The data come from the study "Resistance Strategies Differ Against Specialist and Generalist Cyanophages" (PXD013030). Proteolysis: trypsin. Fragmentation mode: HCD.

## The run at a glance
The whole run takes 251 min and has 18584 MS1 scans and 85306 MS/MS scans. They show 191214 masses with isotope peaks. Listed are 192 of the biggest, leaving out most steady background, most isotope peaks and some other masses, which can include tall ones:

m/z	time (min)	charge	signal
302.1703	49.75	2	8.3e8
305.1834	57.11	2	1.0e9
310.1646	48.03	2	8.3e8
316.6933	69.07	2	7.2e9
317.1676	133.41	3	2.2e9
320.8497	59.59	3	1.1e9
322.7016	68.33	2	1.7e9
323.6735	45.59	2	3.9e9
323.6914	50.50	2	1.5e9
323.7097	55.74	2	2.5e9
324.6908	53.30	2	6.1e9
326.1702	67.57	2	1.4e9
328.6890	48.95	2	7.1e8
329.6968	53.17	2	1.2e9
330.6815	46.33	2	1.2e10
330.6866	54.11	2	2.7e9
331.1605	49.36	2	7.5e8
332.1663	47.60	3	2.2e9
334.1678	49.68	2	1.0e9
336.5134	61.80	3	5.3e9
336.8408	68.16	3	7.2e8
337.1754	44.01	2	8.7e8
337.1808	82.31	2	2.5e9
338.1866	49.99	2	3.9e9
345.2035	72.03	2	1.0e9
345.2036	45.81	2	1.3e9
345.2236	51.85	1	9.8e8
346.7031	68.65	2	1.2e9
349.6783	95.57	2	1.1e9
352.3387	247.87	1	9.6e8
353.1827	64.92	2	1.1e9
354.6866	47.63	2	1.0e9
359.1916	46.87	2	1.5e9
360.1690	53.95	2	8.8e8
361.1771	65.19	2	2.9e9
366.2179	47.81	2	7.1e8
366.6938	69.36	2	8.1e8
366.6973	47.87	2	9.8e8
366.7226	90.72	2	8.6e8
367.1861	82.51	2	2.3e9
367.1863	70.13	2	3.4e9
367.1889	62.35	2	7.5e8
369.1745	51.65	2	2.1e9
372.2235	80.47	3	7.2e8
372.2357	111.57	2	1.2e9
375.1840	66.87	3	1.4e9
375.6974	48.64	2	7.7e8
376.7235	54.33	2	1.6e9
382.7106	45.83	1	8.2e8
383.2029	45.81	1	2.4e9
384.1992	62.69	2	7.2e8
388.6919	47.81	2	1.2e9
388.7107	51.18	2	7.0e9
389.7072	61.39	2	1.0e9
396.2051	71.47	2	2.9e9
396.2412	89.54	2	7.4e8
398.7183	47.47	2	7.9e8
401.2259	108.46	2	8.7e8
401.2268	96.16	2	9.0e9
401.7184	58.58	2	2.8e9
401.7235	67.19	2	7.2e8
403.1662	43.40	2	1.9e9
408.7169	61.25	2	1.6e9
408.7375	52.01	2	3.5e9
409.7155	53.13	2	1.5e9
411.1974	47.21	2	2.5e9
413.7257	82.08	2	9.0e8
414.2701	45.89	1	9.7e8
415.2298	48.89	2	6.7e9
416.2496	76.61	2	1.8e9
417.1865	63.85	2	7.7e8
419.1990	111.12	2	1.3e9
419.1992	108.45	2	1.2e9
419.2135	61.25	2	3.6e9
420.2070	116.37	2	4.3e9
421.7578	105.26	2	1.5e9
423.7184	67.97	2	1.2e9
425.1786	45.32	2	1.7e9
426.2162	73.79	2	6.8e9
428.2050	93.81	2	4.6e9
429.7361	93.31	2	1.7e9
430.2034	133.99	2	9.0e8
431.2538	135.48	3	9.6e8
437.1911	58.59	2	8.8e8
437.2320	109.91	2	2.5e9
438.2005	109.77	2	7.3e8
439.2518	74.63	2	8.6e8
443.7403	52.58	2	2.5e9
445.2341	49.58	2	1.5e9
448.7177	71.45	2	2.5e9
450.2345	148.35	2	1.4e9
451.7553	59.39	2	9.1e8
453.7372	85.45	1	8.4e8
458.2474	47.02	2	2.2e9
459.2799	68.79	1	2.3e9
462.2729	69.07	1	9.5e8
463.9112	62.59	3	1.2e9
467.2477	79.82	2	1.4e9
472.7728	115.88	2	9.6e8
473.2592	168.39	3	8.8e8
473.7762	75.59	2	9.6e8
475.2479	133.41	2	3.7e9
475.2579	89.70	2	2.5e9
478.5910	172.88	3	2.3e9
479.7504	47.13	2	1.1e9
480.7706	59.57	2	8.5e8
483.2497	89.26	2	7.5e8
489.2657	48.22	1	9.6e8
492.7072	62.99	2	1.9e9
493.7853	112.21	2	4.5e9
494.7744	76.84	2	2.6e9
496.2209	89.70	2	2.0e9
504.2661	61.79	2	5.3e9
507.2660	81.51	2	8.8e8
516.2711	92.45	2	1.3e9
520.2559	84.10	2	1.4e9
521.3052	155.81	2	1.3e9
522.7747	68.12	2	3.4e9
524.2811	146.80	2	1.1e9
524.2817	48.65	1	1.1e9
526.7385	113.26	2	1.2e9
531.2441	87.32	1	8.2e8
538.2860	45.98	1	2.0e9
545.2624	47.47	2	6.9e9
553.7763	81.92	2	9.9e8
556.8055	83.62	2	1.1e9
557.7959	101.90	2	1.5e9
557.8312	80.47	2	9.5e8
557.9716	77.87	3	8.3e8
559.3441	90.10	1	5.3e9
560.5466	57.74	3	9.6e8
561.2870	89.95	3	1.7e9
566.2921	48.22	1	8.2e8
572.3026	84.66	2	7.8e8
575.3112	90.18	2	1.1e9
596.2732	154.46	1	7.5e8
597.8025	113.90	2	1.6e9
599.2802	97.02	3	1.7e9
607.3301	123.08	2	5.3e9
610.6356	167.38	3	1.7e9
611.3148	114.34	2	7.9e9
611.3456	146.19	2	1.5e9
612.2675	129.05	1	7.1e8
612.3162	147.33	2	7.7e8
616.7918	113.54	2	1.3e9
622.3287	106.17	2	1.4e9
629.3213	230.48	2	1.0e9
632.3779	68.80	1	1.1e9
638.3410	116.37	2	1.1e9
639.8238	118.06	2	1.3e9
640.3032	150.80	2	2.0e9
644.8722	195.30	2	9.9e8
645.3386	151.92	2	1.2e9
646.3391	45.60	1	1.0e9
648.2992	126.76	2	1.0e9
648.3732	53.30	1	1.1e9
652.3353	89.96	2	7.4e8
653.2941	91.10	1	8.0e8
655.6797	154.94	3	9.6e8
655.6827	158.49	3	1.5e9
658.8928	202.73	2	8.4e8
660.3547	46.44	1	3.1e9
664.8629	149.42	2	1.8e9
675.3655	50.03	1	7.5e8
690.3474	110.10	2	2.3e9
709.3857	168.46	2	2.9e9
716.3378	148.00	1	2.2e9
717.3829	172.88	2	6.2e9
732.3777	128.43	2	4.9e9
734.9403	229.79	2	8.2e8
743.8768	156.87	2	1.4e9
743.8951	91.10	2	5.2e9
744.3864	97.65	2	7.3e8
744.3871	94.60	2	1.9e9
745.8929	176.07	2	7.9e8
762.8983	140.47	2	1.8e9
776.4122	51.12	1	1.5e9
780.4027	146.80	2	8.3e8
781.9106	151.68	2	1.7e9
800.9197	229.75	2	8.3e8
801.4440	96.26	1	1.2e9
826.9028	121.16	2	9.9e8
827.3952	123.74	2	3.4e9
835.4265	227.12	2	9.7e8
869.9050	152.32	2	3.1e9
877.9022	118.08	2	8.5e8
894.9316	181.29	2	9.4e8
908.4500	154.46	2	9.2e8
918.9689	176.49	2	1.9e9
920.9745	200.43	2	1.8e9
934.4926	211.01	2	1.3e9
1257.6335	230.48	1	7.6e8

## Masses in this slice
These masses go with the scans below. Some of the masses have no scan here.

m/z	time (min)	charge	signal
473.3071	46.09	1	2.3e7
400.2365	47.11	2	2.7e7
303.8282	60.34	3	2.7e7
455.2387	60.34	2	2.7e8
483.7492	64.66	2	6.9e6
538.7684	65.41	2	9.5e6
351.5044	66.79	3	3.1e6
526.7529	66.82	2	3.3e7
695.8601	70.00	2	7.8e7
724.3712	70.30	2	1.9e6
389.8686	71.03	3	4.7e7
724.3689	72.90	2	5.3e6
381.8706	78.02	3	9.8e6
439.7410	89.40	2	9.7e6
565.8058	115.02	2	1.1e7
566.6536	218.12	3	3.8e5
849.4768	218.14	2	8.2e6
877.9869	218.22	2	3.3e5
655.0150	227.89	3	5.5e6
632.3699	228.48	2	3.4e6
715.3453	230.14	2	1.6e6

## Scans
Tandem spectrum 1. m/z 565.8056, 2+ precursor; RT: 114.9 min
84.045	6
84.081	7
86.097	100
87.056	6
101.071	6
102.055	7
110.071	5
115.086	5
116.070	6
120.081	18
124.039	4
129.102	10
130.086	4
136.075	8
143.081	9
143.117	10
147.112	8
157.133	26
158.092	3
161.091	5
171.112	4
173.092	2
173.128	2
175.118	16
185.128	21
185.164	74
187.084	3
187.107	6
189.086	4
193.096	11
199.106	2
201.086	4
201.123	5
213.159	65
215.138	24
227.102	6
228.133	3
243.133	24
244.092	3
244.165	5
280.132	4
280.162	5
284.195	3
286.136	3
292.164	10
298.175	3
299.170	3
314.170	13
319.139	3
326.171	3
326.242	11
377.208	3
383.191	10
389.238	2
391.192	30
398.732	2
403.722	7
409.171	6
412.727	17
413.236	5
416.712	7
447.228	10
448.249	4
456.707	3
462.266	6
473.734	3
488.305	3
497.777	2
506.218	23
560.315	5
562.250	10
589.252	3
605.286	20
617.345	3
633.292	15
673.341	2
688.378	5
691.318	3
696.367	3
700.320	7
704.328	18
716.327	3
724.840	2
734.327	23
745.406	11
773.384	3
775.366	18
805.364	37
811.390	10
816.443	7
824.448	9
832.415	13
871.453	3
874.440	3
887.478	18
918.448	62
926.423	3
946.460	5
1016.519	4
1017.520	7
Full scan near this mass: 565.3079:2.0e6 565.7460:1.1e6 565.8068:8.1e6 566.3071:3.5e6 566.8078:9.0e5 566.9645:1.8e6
Interpreted peaks: none
Assignment: unidentified

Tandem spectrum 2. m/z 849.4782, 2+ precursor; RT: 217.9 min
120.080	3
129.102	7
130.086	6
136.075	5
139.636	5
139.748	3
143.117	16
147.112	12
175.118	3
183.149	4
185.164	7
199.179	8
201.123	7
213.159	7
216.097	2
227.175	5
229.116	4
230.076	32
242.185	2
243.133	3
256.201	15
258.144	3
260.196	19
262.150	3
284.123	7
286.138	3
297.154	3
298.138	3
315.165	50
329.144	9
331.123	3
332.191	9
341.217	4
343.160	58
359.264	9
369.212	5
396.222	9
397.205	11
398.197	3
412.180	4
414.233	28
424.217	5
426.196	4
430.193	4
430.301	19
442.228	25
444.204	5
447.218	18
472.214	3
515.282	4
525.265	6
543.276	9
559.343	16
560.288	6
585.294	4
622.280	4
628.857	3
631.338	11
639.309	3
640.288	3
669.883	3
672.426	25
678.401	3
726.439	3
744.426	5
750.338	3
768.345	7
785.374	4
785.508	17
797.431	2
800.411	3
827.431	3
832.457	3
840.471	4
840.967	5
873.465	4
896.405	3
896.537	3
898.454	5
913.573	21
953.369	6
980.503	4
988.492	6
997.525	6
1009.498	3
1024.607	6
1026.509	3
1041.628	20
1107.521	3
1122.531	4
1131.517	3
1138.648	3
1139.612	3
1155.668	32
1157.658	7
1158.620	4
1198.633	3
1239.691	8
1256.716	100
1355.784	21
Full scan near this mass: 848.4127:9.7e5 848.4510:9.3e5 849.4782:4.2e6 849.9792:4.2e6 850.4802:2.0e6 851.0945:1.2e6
Interpreted peaks: y1-H2O 129.102, y1-NH3 130.086, y1 147.112, internal LV-CO 185.164, internal IL-CO 199.179, internal VT 201.123, internal LV 213.159, internal TN 216.097, internal IL 227.175, internal DL 229.116, b3 230.076, y2-H2O 242.185, internal LE 243.133, y2 260.196, internal GDL 286.138, a4 315.165, b4 343.160, y3 359.264, a5 414.233, b5-H2O 424.217, y4 430.301, b5 442.228, internal TNQQ 472.214, a6 515.282, b6-H2O 525.265, b6 543.276, y5 559.343, y11^2+ 628.857, b7-H2O 639.309, b7-NH3 640.288, y12-NH3^2+ 669.883, y6 672.426, y12^2+ 678.401, b8-NH3 768.345, b8 785.374, y7 785.508, p-H2O^2+ 840.471, p-H2O^2+ iso1 840.967, b9-NH3 896.405, y8-NH3 896.537, y8 913.573, b10-NH3 1009.498, y9-NH3 1024.607, b10 1026.509, y9 1041.628, y10-NH3 1138.648, y10 1155.668, y11-NH3 1239.691, y11 1256.716, y12 1355.784
Assignment: GGDLVTNQQILEAVLK
Match confidence: 0.90

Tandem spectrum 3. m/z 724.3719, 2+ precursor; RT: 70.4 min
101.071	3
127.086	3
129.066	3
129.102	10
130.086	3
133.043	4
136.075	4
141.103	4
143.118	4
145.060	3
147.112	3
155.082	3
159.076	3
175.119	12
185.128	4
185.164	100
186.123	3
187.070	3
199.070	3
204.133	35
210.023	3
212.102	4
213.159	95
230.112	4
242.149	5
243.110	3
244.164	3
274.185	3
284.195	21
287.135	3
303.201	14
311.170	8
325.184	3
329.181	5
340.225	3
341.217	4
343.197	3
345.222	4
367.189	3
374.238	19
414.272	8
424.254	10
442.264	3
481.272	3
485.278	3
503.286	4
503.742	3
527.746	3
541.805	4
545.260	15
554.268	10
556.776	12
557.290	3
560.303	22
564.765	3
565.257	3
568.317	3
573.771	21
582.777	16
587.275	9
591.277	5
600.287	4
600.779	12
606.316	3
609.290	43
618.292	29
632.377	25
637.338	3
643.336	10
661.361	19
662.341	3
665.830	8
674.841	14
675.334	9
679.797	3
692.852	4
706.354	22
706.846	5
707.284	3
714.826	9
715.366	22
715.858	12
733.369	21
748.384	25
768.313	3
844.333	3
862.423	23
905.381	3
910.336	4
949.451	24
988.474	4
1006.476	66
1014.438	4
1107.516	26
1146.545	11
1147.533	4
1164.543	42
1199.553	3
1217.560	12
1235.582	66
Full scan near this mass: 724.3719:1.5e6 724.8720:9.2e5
Interpreted peaks: none
Assignment: none found

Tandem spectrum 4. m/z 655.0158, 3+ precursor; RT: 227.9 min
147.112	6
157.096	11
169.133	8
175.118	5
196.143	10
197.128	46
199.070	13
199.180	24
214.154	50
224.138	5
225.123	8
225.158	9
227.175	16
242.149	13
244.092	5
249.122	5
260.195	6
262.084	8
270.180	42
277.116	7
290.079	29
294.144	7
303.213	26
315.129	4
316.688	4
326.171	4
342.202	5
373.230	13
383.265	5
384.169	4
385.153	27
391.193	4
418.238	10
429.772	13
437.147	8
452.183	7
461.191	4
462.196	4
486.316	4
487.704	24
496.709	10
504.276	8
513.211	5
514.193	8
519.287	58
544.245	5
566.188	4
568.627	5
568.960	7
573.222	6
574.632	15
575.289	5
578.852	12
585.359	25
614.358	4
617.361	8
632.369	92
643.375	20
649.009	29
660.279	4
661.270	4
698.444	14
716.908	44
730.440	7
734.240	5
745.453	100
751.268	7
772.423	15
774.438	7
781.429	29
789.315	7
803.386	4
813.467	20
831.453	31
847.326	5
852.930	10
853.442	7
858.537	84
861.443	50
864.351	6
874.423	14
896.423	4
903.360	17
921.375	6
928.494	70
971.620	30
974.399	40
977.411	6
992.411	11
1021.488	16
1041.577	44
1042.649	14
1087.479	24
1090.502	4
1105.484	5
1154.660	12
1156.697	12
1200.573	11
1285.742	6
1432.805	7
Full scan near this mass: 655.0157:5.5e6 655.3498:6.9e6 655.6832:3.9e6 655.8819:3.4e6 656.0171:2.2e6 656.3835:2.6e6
Interpreted peaks: y1 147.112, internal LL-CO 199.180, a2 214.154, b2-H2O 224.138, b2-NH3 225.123, internal LL 227.175, b2 242.149, internal EN 244.092, internal EF-CO 249.122, internal C[Carbamidomethyl]E-CO 262.084, internal EF 277.116, internal C[Carbamidomethyl]E 290.079, y2 303.213, internal ENA 315.129, y5^2+ 316.688, y6^2+ 373.230, b3-H2O 384.169, b3-NH3 385.153, y3 418.238, y7^2+ 429.772, internal C[Carbamidomethyl]EF 437.147, internal FENA 462.196, y8^2+ 486.316, b4-H2O 513.211, b4-NH3 514.193, y4 519.287, internal C[Carbamidomethyl]EFE 566.188, y14^3+ 574.632, y10^2+ 578.852, y5-H2O 614.358, y5 632.369, y11^2+ 643.375, p-H2O^3+ 649.009, b5-H2O 660.279, y12^2+ 716.908, y6 745.453, y13-H2O^2+ 772.423, y13^2+ 781.429, b6-H2O 789.315, y14-NH3^2+ 852.930, y7 858.537, y14^2+ 861.443, b7-H2O 903.360, b7 921.375, y8 971.620, b8-H2O 974.399, b8 992.411, y9 1042.649, b9-H2O 1087.479, b9 1105.484, y10 1156.697, b10-H2O 1200.573, y11 1285.742, y12 1432.805
Assignment: QIC[Carbamidomethyl]EFENALLLLTDRK
Match confidence: 0.99
Probably mixed in: KAVSADSSGAFIGGGELASLK, 3+, precursor 655.68. Ions: y2 260.195, b9 803.386, y9 831.453, b10 874.423, b11 1021.488

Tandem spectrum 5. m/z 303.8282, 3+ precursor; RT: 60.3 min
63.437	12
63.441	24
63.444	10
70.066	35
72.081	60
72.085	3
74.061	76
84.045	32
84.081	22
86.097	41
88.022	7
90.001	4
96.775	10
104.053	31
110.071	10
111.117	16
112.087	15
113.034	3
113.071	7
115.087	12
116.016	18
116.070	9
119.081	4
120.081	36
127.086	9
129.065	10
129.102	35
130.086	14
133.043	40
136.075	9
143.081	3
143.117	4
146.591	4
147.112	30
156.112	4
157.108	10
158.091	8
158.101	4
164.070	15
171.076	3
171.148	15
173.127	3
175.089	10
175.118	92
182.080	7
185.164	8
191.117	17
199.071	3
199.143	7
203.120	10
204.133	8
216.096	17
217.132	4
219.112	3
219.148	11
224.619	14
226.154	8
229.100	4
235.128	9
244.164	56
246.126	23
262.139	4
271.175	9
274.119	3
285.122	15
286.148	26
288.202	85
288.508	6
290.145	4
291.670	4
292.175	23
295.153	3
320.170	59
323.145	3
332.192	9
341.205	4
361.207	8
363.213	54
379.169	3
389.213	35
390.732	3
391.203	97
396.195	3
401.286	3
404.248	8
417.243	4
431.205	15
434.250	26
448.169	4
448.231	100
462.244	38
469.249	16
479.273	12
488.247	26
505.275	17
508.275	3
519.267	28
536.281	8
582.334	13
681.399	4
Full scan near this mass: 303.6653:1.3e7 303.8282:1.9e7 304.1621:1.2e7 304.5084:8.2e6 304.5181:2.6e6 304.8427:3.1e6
Interpreted peaks: imm(L/I) 86.097, imm(R-NH3) 112.087, imm(C(cam)) 133.043, imm(Y) 136.075, y1-H2O 157.108, y1-NH3 158.091, y1 175.118, y3^2+ 224.619, y2-NH3 271.175, y2 288.202, a2 292.175, b2 320.170, a3 363.213, b3 391.203, y3-NH3 431.205, a4 434.250, y3 448.231, b4 462.244, y4 519.267
Assignment: RYAAC[Carbamidomethyl]IR
Match confidence: 0.99

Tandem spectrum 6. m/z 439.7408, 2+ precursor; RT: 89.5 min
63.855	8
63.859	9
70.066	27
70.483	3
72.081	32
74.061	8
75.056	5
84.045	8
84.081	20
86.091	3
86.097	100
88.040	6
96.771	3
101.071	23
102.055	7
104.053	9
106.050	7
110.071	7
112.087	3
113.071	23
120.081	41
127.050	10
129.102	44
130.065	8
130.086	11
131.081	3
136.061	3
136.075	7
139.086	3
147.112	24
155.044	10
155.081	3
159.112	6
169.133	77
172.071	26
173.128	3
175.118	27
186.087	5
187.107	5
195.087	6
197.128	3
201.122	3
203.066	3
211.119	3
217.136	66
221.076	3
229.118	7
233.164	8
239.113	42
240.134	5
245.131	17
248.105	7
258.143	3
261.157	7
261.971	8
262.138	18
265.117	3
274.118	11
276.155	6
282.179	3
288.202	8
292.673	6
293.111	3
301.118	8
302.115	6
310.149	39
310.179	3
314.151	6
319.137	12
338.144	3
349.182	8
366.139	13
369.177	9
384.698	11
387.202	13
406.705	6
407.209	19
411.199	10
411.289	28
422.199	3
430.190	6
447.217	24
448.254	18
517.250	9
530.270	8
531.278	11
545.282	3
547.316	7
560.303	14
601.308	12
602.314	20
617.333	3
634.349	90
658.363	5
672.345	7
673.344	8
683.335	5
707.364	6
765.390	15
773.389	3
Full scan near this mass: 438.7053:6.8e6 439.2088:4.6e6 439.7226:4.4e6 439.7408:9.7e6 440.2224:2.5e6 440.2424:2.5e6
Interpreted peaks: imm(V) 72.081, imm(L/I) 86.097, imm(M) 104.053, imm(R-NH3) 112.087, y1 175.118, a2 217.136, b2 245.131, b3-H2O 314.151, y3 349.182, y4 448.254, y5 547.316, b6 617.333, y6 634.349, y7 765.390
Assignment: LMSVVSSR
Match confidence: 0.99

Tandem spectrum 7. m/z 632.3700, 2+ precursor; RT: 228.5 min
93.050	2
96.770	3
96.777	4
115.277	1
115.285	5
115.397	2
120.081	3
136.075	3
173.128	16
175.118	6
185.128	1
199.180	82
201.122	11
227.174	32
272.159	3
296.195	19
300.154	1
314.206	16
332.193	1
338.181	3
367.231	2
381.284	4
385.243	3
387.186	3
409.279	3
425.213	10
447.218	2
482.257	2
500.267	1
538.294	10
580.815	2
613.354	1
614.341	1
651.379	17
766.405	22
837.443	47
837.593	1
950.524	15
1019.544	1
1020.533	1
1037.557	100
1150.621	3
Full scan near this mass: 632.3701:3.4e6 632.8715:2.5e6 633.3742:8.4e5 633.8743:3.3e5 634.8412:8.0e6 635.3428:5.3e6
Interpreted peaks: imm(Y) 136.075, internal IS-CO 173.128, y1 175.118, internal IA 185.128, a2 199.180, internal IS 201.122, b2 227.174, internal SIA 272.159, b3-H2O 296.195, internal IAD 300.154, b3 314.206, y2 338.181, internal ISIA 385.243, internal SIAD 387.186, b4-H2O 409.279, y3 425.213, y4 538.294, b6 613.354, y5 651.379, y6 766.405, y7 837.443, y8 950.524, y9-H2O 1019.544, y9-NH3 1020.533, y9 1037.557
Assignment: IISIADLISYR
Match confidence: 0.99

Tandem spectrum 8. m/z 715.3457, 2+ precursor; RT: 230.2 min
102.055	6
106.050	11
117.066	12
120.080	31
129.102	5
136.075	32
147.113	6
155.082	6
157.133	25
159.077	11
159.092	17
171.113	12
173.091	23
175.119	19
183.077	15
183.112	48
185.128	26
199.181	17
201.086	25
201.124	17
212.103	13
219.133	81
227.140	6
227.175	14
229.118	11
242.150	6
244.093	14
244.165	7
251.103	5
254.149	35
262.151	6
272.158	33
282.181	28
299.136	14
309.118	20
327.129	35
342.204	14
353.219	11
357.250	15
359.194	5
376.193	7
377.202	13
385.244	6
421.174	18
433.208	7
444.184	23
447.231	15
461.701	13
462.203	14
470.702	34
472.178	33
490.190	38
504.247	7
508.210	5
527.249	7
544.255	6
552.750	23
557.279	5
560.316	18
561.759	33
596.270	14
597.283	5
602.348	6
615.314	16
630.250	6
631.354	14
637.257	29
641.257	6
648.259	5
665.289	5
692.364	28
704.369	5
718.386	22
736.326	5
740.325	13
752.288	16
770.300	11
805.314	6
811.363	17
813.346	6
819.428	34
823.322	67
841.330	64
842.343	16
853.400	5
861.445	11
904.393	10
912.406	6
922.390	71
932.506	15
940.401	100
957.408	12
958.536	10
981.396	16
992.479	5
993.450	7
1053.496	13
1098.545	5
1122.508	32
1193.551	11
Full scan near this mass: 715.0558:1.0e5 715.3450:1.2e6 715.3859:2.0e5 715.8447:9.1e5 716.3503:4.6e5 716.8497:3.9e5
Interpreted peaks: a1 102.055, y1 106.050, imm(F) 120.080, imm(Y) 136.075, internal AI-CO 157.133, internal SA 159.077, internal AV 171.113, a2 173.091, b2-H2O 183.077, internal AI 185.128, b2 201.086, y2-H2O 201.124, y2 219.133, internal SY 251.103, y3-H2O 272.158, b4-H2O 327.129, y4-H2O 359.194, y4 377.202, internal ISAI 385.244, internal FDAV 433.208, b5-H2O 490.190, b5 508.210, b6-H2O 637.257, b7-H2O 752.288, b7 770.300, b8-H2O 823.322, b8 841.330, a9 912.406, b9-H2O 922.390, b9 940.401, b10 1053.496, b11-H2O 1122.508, b12-H2O 1193.551
Assignment: EAGSYFDAVISAIS
Match confidence: 0.99

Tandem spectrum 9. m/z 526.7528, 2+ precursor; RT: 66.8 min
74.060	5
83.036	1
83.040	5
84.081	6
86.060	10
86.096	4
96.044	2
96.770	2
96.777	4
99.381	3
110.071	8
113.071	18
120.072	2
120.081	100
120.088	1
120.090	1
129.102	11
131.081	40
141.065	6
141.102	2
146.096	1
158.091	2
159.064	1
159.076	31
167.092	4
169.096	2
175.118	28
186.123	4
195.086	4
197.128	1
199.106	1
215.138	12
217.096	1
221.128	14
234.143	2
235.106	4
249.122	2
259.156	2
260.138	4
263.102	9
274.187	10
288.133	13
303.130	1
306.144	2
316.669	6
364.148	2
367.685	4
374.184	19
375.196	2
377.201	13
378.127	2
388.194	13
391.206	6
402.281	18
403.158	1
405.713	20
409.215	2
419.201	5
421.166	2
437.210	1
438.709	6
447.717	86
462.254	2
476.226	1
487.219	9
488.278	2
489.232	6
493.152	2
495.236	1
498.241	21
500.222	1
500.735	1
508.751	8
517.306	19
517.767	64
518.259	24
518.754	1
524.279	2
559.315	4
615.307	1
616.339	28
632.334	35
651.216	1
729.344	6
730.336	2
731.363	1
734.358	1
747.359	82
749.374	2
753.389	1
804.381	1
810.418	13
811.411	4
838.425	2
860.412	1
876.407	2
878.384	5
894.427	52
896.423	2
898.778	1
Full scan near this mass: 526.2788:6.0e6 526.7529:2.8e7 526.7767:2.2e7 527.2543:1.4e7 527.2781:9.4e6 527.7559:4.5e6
Interpreted peaks: imm(T) 74.060, imm(K-NH3) 84.081, imm(F) 120.081, a2 131.081, b2-H2O 141.065, y1-NH3 158.091, b2 159.076, y1 175.118, internal TF-CO 221.128, internal FD-CO 235.106, internal TF 249.122, y4^2+ 259.156, internal FD 263.102, y2 274.187, b3-H2O 288.133, b3 306.144, y5^2+ 316.669, internal TFD 364.148, y6^2+ 374.184, internal FDD 378.127, y3 402.281, b4-H2O 403.158, b4 421.166, y7-H2O^2+ 438.709, y7^2+ 447.717, y8-H2O^2+ 489.232, internal FDDD 493.152, y8^2+ 498.241, y4 517.306, y5-NH3 615.307, y5 632.334, b6 651.216, y6-H2O 729.344, y6-NH3 730.336, y6 747.359, b8 878.384, y7 894.427
Assignment: GTFDDDKVR
Match confidence: 0.99

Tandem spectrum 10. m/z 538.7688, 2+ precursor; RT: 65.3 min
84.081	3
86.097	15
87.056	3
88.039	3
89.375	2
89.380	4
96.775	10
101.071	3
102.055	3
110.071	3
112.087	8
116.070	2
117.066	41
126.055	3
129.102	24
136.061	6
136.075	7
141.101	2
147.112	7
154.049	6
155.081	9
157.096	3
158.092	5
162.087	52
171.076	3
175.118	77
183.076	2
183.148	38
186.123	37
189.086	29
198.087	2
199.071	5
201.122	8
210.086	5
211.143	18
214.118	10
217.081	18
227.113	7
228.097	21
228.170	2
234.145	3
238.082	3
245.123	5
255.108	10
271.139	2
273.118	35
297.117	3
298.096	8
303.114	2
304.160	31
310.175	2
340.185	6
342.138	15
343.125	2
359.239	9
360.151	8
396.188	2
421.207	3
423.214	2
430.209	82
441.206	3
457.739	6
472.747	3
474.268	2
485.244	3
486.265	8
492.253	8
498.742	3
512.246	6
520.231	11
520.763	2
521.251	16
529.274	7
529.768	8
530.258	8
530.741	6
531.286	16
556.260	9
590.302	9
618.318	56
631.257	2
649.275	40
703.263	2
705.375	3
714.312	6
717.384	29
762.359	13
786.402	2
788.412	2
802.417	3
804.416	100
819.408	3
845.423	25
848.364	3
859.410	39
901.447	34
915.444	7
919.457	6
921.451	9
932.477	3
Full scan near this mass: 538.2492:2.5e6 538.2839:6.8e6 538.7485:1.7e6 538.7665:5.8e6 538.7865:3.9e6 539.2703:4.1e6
Interpreted peaks: imm(L/I) 86.097, imm(D) 88.039, imm(Q) 101.071, imm(R-NH3) 112.087, a1 117.066, y1-NH3 158.092, y1 175.118, a2 245.123, b2-H2O 255.108, b2 273.118, b3-H2O 342.138, b3-NH3 343.125, y3 359.239, b3 360.151, b4-H2O 441.206, y9-H2O^2+ 457.739, y4 474.268, p-H2O^2+ 529.768, p-NH3^2+ 530.258, y5 531.286, y6 618.318, y7 717.384, y8-H2O 786.402, y8 804.416, y9-NH3 915.444, y9 932.477
Assignment: [Carbamidomethyl]-SQSVSGDAIR
Match confidence: 0.80

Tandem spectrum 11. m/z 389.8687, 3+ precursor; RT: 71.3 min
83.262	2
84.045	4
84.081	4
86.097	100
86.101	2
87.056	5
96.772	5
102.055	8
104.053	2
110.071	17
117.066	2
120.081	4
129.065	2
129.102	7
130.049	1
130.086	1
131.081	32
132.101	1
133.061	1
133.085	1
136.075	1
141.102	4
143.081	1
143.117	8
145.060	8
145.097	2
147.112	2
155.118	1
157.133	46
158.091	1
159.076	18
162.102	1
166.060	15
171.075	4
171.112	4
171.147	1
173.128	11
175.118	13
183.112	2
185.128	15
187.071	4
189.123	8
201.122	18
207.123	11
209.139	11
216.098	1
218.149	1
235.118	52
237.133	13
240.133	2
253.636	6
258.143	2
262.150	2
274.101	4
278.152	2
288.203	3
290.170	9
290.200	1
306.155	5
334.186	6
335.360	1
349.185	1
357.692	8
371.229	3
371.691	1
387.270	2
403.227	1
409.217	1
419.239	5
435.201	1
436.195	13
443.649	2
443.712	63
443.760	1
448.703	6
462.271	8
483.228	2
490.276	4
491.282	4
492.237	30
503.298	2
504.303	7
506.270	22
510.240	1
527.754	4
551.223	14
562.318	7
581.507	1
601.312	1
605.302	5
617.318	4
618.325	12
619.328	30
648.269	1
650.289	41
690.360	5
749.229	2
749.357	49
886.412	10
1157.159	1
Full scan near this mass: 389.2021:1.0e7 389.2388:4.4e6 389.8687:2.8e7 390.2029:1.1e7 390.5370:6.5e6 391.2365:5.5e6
Interpreted peaks: imm(L/I) 86.097, imm(H) 110.071, a2 157.133, y1-NH3 158.091, y1 175.118, b2 185.128, internal PH-CO 207.123, internal HV-CO 209.139, internal PH 235.118, internal HV 237.133, internal APH 306.155, internal PHV 334.186, b4 419.239, y7-NH3^2+ 435.201, y3 436.195, y7^2+ 443.712, y8-H2O^2+ 483.228, y8^2+ 492.237, y9^2+ 527.754, y4 551.223, y5 650.289, y6 749.357, y7 886.412
Assignment: LAPHVVDC[Carbamidomethyl]TR
Match confidence: 0.99

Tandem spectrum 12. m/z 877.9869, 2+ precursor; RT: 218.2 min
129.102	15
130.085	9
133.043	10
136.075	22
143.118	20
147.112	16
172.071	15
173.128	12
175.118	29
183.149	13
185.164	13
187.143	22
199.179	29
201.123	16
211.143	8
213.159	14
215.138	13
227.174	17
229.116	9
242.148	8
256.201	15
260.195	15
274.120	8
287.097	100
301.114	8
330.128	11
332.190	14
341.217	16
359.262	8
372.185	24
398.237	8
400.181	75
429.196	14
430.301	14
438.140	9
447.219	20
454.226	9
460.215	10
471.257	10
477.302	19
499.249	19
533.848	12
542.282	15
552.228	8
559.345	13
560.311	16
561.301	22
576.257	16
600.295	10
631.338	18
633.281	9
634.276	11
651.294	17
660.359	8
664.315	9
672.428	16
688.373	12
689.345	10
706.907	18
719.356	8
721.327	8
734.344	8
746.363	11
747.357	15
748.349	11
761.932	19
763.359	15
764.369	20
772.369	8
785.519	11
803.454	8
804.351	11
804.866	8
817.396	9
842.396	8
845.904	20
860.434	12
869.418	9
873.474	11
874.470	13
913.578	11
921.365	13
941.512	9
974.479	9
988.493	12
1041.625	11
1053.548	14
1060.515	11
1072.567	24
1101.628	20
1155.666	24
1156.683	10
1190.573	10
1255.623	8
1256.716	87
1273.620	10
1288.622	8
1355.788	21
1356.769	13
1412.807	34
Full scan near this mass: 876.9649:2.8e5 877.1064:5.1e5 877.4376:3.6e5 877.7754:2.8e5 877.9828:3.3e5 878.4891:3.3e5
Against scan 2, the neutral mass is about 57.02 Da heavier. Shared peaks include scan 2's y3, y4, y5, y6, y9, y10, y11 and y12. Shifted by that mass: that scan's b3 to 287.097, b4 to 400.181, b5 to 499.249, b6 to 600.295, b8 to 842.396.
Interpreted peaks: y1-H2O 129.102, y1-NH3 130.085, y1 147.112, b2 172.071, y2 260.195, b3 287.097, y3 359.262, a4 372.185, b4 400.181, y4 430.301, a5 471.257, b5 499.249, y5 559.345, b6 600.295, y6 672.428, b8 842.396, y9 1041.625, y10 1155.666, y11 1256.716, y12 1355.788
Assignment: [Carbamidomethyl]-GGDLVTNQQILEAVLK
Match confidence: 0.75

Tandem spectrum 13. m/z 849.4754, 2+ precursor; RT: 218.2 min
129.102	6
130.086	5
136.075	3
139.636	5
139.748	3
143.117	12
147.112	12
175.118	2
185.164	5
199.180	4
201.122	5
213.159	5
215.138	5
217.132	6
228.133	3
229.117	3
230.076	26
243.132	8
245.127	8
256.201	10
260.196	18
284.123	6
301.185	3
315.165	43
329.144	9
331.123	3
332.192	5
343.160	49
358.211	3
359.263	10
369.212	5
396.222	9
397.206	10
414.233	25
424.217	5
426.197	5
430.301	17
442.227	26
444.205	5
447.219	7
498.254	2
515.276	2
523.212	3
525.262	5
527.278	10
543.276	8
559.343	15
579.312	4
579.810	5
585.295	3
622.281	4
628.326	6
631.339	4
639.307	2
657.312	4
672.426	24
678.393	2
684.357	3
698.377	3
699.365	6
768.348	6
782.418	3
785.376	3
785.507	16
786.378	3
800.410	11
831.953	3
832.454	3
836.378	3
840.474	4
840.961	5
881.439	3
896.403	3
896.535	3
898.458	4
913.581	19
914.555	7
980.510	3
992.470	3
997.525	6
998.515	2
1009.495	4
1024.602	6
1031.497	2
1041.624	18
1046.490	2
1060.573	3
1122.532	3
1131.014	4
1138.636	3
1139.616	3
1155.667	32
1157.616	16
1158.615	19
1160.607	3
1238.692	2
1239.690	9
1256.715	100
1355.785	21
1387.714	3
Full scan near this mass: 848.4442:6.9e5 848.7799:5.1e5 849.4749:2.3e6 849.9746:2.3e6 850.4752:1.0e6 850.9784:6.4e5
The same precursor as scan 2 and at about the same time. The peaks in common include scan 2's y5, y6, y7, y9, y10, y11, y12 and y12^2+.
Interpreted peaks: y1-H2O 129.102, y1-NH3 130.086, y1 147.112, internal LV-CO 185.164, internal VT 201.122, internal LV 213.159, internal DL 229.117, b3 230.076, y2 260.196, a4 315.165, b4 343.160, y3 359.263, a5 414.233, b5-H2O 424.217, y4 430.301, b5 442.227, a6 515.276, b6-H2O 525.262, b6 543.276, y5 559.343, b7-H2O 639.307, b7 657.312, y6 672.426, y12^2+ 678.393, b8-NH3 768.348, b8 785.376, y7 785.507, p-H2O^2+ 840.474, p-NH3^2+ 840.961, b9-NH3 896.403, y8-NH3 896.535, b10-NH3 1009.495, y9-NH3 1024.602, y9 1041.624, y10-NH3 1138.636, y10 1155.667, y11-NH3 1239.690, y11 1256.715, y12 1355.785
Assignment: GGDLVTNQQILEAVLK
Match confidence: 0.99
Probably mixed in: IELSSATQSEINLPFITATPEGPK, 3+, precursor 848.45. Ions: b2 243.132, y3 301.185, y5 527.278, y6 628.326, y7 699.365, y8 800.410, b10 1046.490, y11 1157.616

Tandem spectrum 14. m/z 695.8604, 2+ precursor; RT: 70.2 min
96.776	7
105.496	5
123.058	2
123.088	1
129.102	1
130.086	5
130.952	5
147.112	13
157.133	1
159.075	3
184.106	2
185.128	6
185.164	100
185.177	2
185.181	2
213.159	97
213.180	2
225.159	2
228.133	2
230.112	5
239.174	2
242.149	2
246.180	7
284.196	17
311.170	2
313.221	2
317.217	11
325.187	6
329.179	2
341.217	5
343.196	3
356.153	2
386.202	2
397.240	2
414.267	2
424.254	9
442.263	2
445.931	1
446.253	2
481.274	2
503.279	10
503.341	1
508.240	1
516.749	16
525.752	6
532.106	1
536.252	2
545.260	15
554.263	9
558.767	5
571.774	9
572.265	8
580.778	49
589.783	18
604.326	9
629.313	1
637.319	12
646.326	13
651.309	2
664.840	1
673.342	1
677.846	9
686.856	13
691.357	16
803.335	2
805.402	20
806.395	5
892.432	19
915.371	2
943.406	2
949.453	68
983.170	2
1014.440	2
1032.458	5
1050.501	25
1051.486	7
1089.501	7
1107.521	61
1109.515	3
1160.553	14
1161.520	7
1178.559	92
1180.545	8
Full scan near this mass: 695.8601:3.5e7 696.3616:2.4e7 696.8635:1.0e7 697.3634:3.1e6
Interpreted peaks: y1-H2O 129.102, y1-NH3 130.086, y1 147.112, internal LA-CO 157.133, internal GT 159.075, internal LA 185.128, a2 185.164, b2 213.159, internal AGT 230.112, internal LAG 242.149, y2 246.180, b3 284.196, a4 313.221, y3 317.217, b4 341.217, internal LAGT 343.196, a5 414.267, b5-H2O 424.254, b5 442.263, b6-H2O 481.274, y5 503.279, y11-H2O^2+ 516.749, y11^2+ 525.752, y12-H2O^2+ 545.260, y12^2+ 554.263, y13-H2O^2+ 580.778, y13^2+ 589.783, y6 604.326, y14-H2O^2+ 637.319, y14^2+ 646.326, y7-H2O 673.342, p-H2O^2+ 686.856, y7 691.357, y8 805.402, y9 892.432, y10 949.453, y11 1050.501, y12-H2O 1089.501, y12 1107.521, y13-H2O 1160.553, y13 1178.559
Assignment: VLAGTGSNSTGEAVK
Match confidence: 0.99

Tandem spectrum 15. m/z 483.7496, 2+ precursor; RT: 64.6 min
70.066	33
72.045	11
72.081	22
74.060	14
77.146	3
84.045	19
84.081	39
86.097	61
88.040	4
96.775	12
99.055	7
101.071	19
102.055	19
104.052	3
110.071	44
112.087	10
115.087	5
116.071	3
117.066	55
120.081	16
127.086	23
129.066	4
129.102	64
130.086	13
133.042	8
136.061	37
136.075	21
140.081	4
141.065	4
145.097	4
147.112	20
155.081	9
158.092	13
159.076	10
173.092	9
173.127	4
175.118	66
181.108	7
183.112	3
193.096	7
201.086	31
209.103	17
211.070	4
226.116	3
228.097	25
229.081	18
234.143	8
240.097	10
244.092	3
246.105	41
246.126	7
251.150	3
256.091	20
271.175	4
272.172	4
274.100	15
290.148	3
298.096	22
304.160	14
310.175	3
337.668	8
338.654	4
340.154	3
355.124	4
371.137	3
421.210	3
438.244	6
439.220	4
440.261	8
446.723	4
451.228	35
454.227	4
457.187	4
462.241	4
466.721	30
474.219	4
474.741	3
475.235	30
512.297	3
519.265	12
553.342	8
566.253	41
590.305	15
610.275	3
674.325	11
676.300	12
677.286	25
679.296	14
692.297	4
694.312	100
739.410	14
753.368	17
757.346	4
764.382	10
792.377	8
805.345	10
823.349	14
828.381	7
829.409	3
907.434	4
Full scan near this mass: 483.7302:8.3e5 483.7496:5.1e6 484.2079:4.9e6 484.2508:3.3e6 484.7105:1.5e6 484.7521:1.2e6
Interpreted peaks: imm(L/I) 86.097, imm(R-NH3) 112.087, imm(C(cam)) 133.042, imm(Y) 136.075, y1-NH3 158.092, y1 175.118, y2-NH3 271.175, b5^2+ 340.154, p-H2O^2+ 474.741, p-NH3^2+ 475.235, b4 519.265, y5 590.305, b5 679.296, y6 753.368, a6 764.382, b6 792.377
Assignment: [Carbamidomethyl]-RYAAC[Carbamidomethyl]IR
Match confidence: 0.40

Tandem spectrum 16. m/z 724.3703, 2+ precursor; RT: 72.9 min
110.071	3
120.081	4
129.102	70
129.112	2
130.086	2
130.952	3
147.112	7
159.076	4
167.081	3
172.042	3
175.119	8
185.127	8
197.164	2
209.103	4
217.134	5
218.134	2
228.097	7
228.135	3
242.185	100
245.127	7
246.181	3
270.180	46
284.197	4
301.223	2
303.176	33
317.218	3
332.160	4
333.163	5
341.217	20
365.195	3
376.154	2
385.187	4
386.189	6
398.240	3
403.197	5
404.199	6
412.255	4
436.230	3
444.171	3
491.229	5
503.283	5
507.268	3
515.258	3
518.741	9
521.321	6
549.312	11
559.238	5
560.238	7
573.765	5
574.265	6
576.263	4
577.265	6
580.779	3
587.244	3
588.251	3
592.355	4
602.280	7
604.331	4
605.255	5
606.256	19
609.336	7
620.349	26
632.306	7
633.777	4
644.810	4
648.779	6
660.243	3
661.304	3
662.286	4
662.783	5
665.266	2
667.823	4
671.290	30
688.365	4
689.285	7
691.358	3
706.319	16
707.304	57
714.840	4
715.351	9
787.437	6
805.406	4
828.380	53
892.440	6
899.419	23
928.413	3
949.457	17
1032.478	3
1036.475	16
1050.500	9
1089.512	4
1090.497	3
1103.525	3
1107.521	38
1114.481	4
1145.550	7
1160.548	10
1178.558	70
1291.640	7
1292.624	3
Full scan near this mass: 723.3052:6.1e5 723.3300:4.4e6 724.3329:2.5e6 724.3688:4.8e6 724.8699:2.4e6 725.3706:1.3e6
Against scan 14, this peptide measures about 57.02 Da heavier. The peaks in common include scan 14's y6, y7, y8, y9, y10, y11, y12 and y13. Shifted by that mass: that scan's b2 to 270.180, b3 to 341.217, b4 to 398.240.
Interpreted peaks: a1 129.102, y1-NH3 130.086, y1 147.112, internal GT 159.076, internal LA 185.127, a2 242.185, y2 246.181, b2 270.180, y3 317.218, b3 341.217, b4 398.240, y5 503.283, y13-H2O^2+ 580.779, y6 604.331, y7 691.358, y8 805.406, y9 892.440, y10 949.457, y11-H2O 1032.478, y11 1050.500, y12-H2O 1089.512, y12-NH3 1090.497, y12 1107.521, b12-NH3 1114.481, y13-H2O 1160.548, y13 1178.558, y14 1291.640
Assignment: [Carbamidomethyl]-VLAGTGSNSTGEAVK
Match confidence: 0.85

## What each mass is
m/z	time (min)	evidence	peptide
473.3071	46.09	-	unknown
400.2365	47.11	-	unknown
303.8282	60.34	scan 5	RYAAC[Carbamidomethyl]IR
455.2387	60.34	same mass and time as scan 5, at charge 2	RYAAC[Carbamidomethyl]IR
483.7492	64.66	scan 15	[Carbamidomethyl]-RYAAC[Carbamidomethyl]IR (only a guess)
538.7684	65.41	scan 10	[Carbamidomethyl]-SQSVSGDAIR (uncertain)
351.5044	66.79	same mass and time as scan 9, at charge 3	GTFDDDKVR
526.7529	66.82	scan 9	GTFDDDKVR
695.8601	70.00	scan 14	VLAGTGSNSTGEAVK
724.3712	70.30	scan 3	unknown
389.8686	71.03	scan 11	LAPHVVDC[Carbamidomethyl]TR
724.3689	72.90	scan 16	[Carbamidomethyl]-VLAGTGSNSTGEAVK
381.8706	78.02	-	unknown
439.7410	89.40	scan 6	LMSVVSSR
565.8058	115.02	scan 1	unknown
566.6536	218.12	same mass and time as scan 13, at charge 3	GGDLVTNQQILEAVLK
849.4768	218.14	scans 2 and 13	GGDLVTNQQILEAVLK
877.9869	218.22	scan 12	[Carbamidomethyl]-GGDLVTNQQILEAVLK (uncertain)
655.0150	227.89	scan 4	QIC[Carbamidomethyl]EFENALLLLTDRK
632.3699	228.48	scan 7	IISIADLISYR
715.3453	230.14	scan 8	EAGSYFDAVISAIS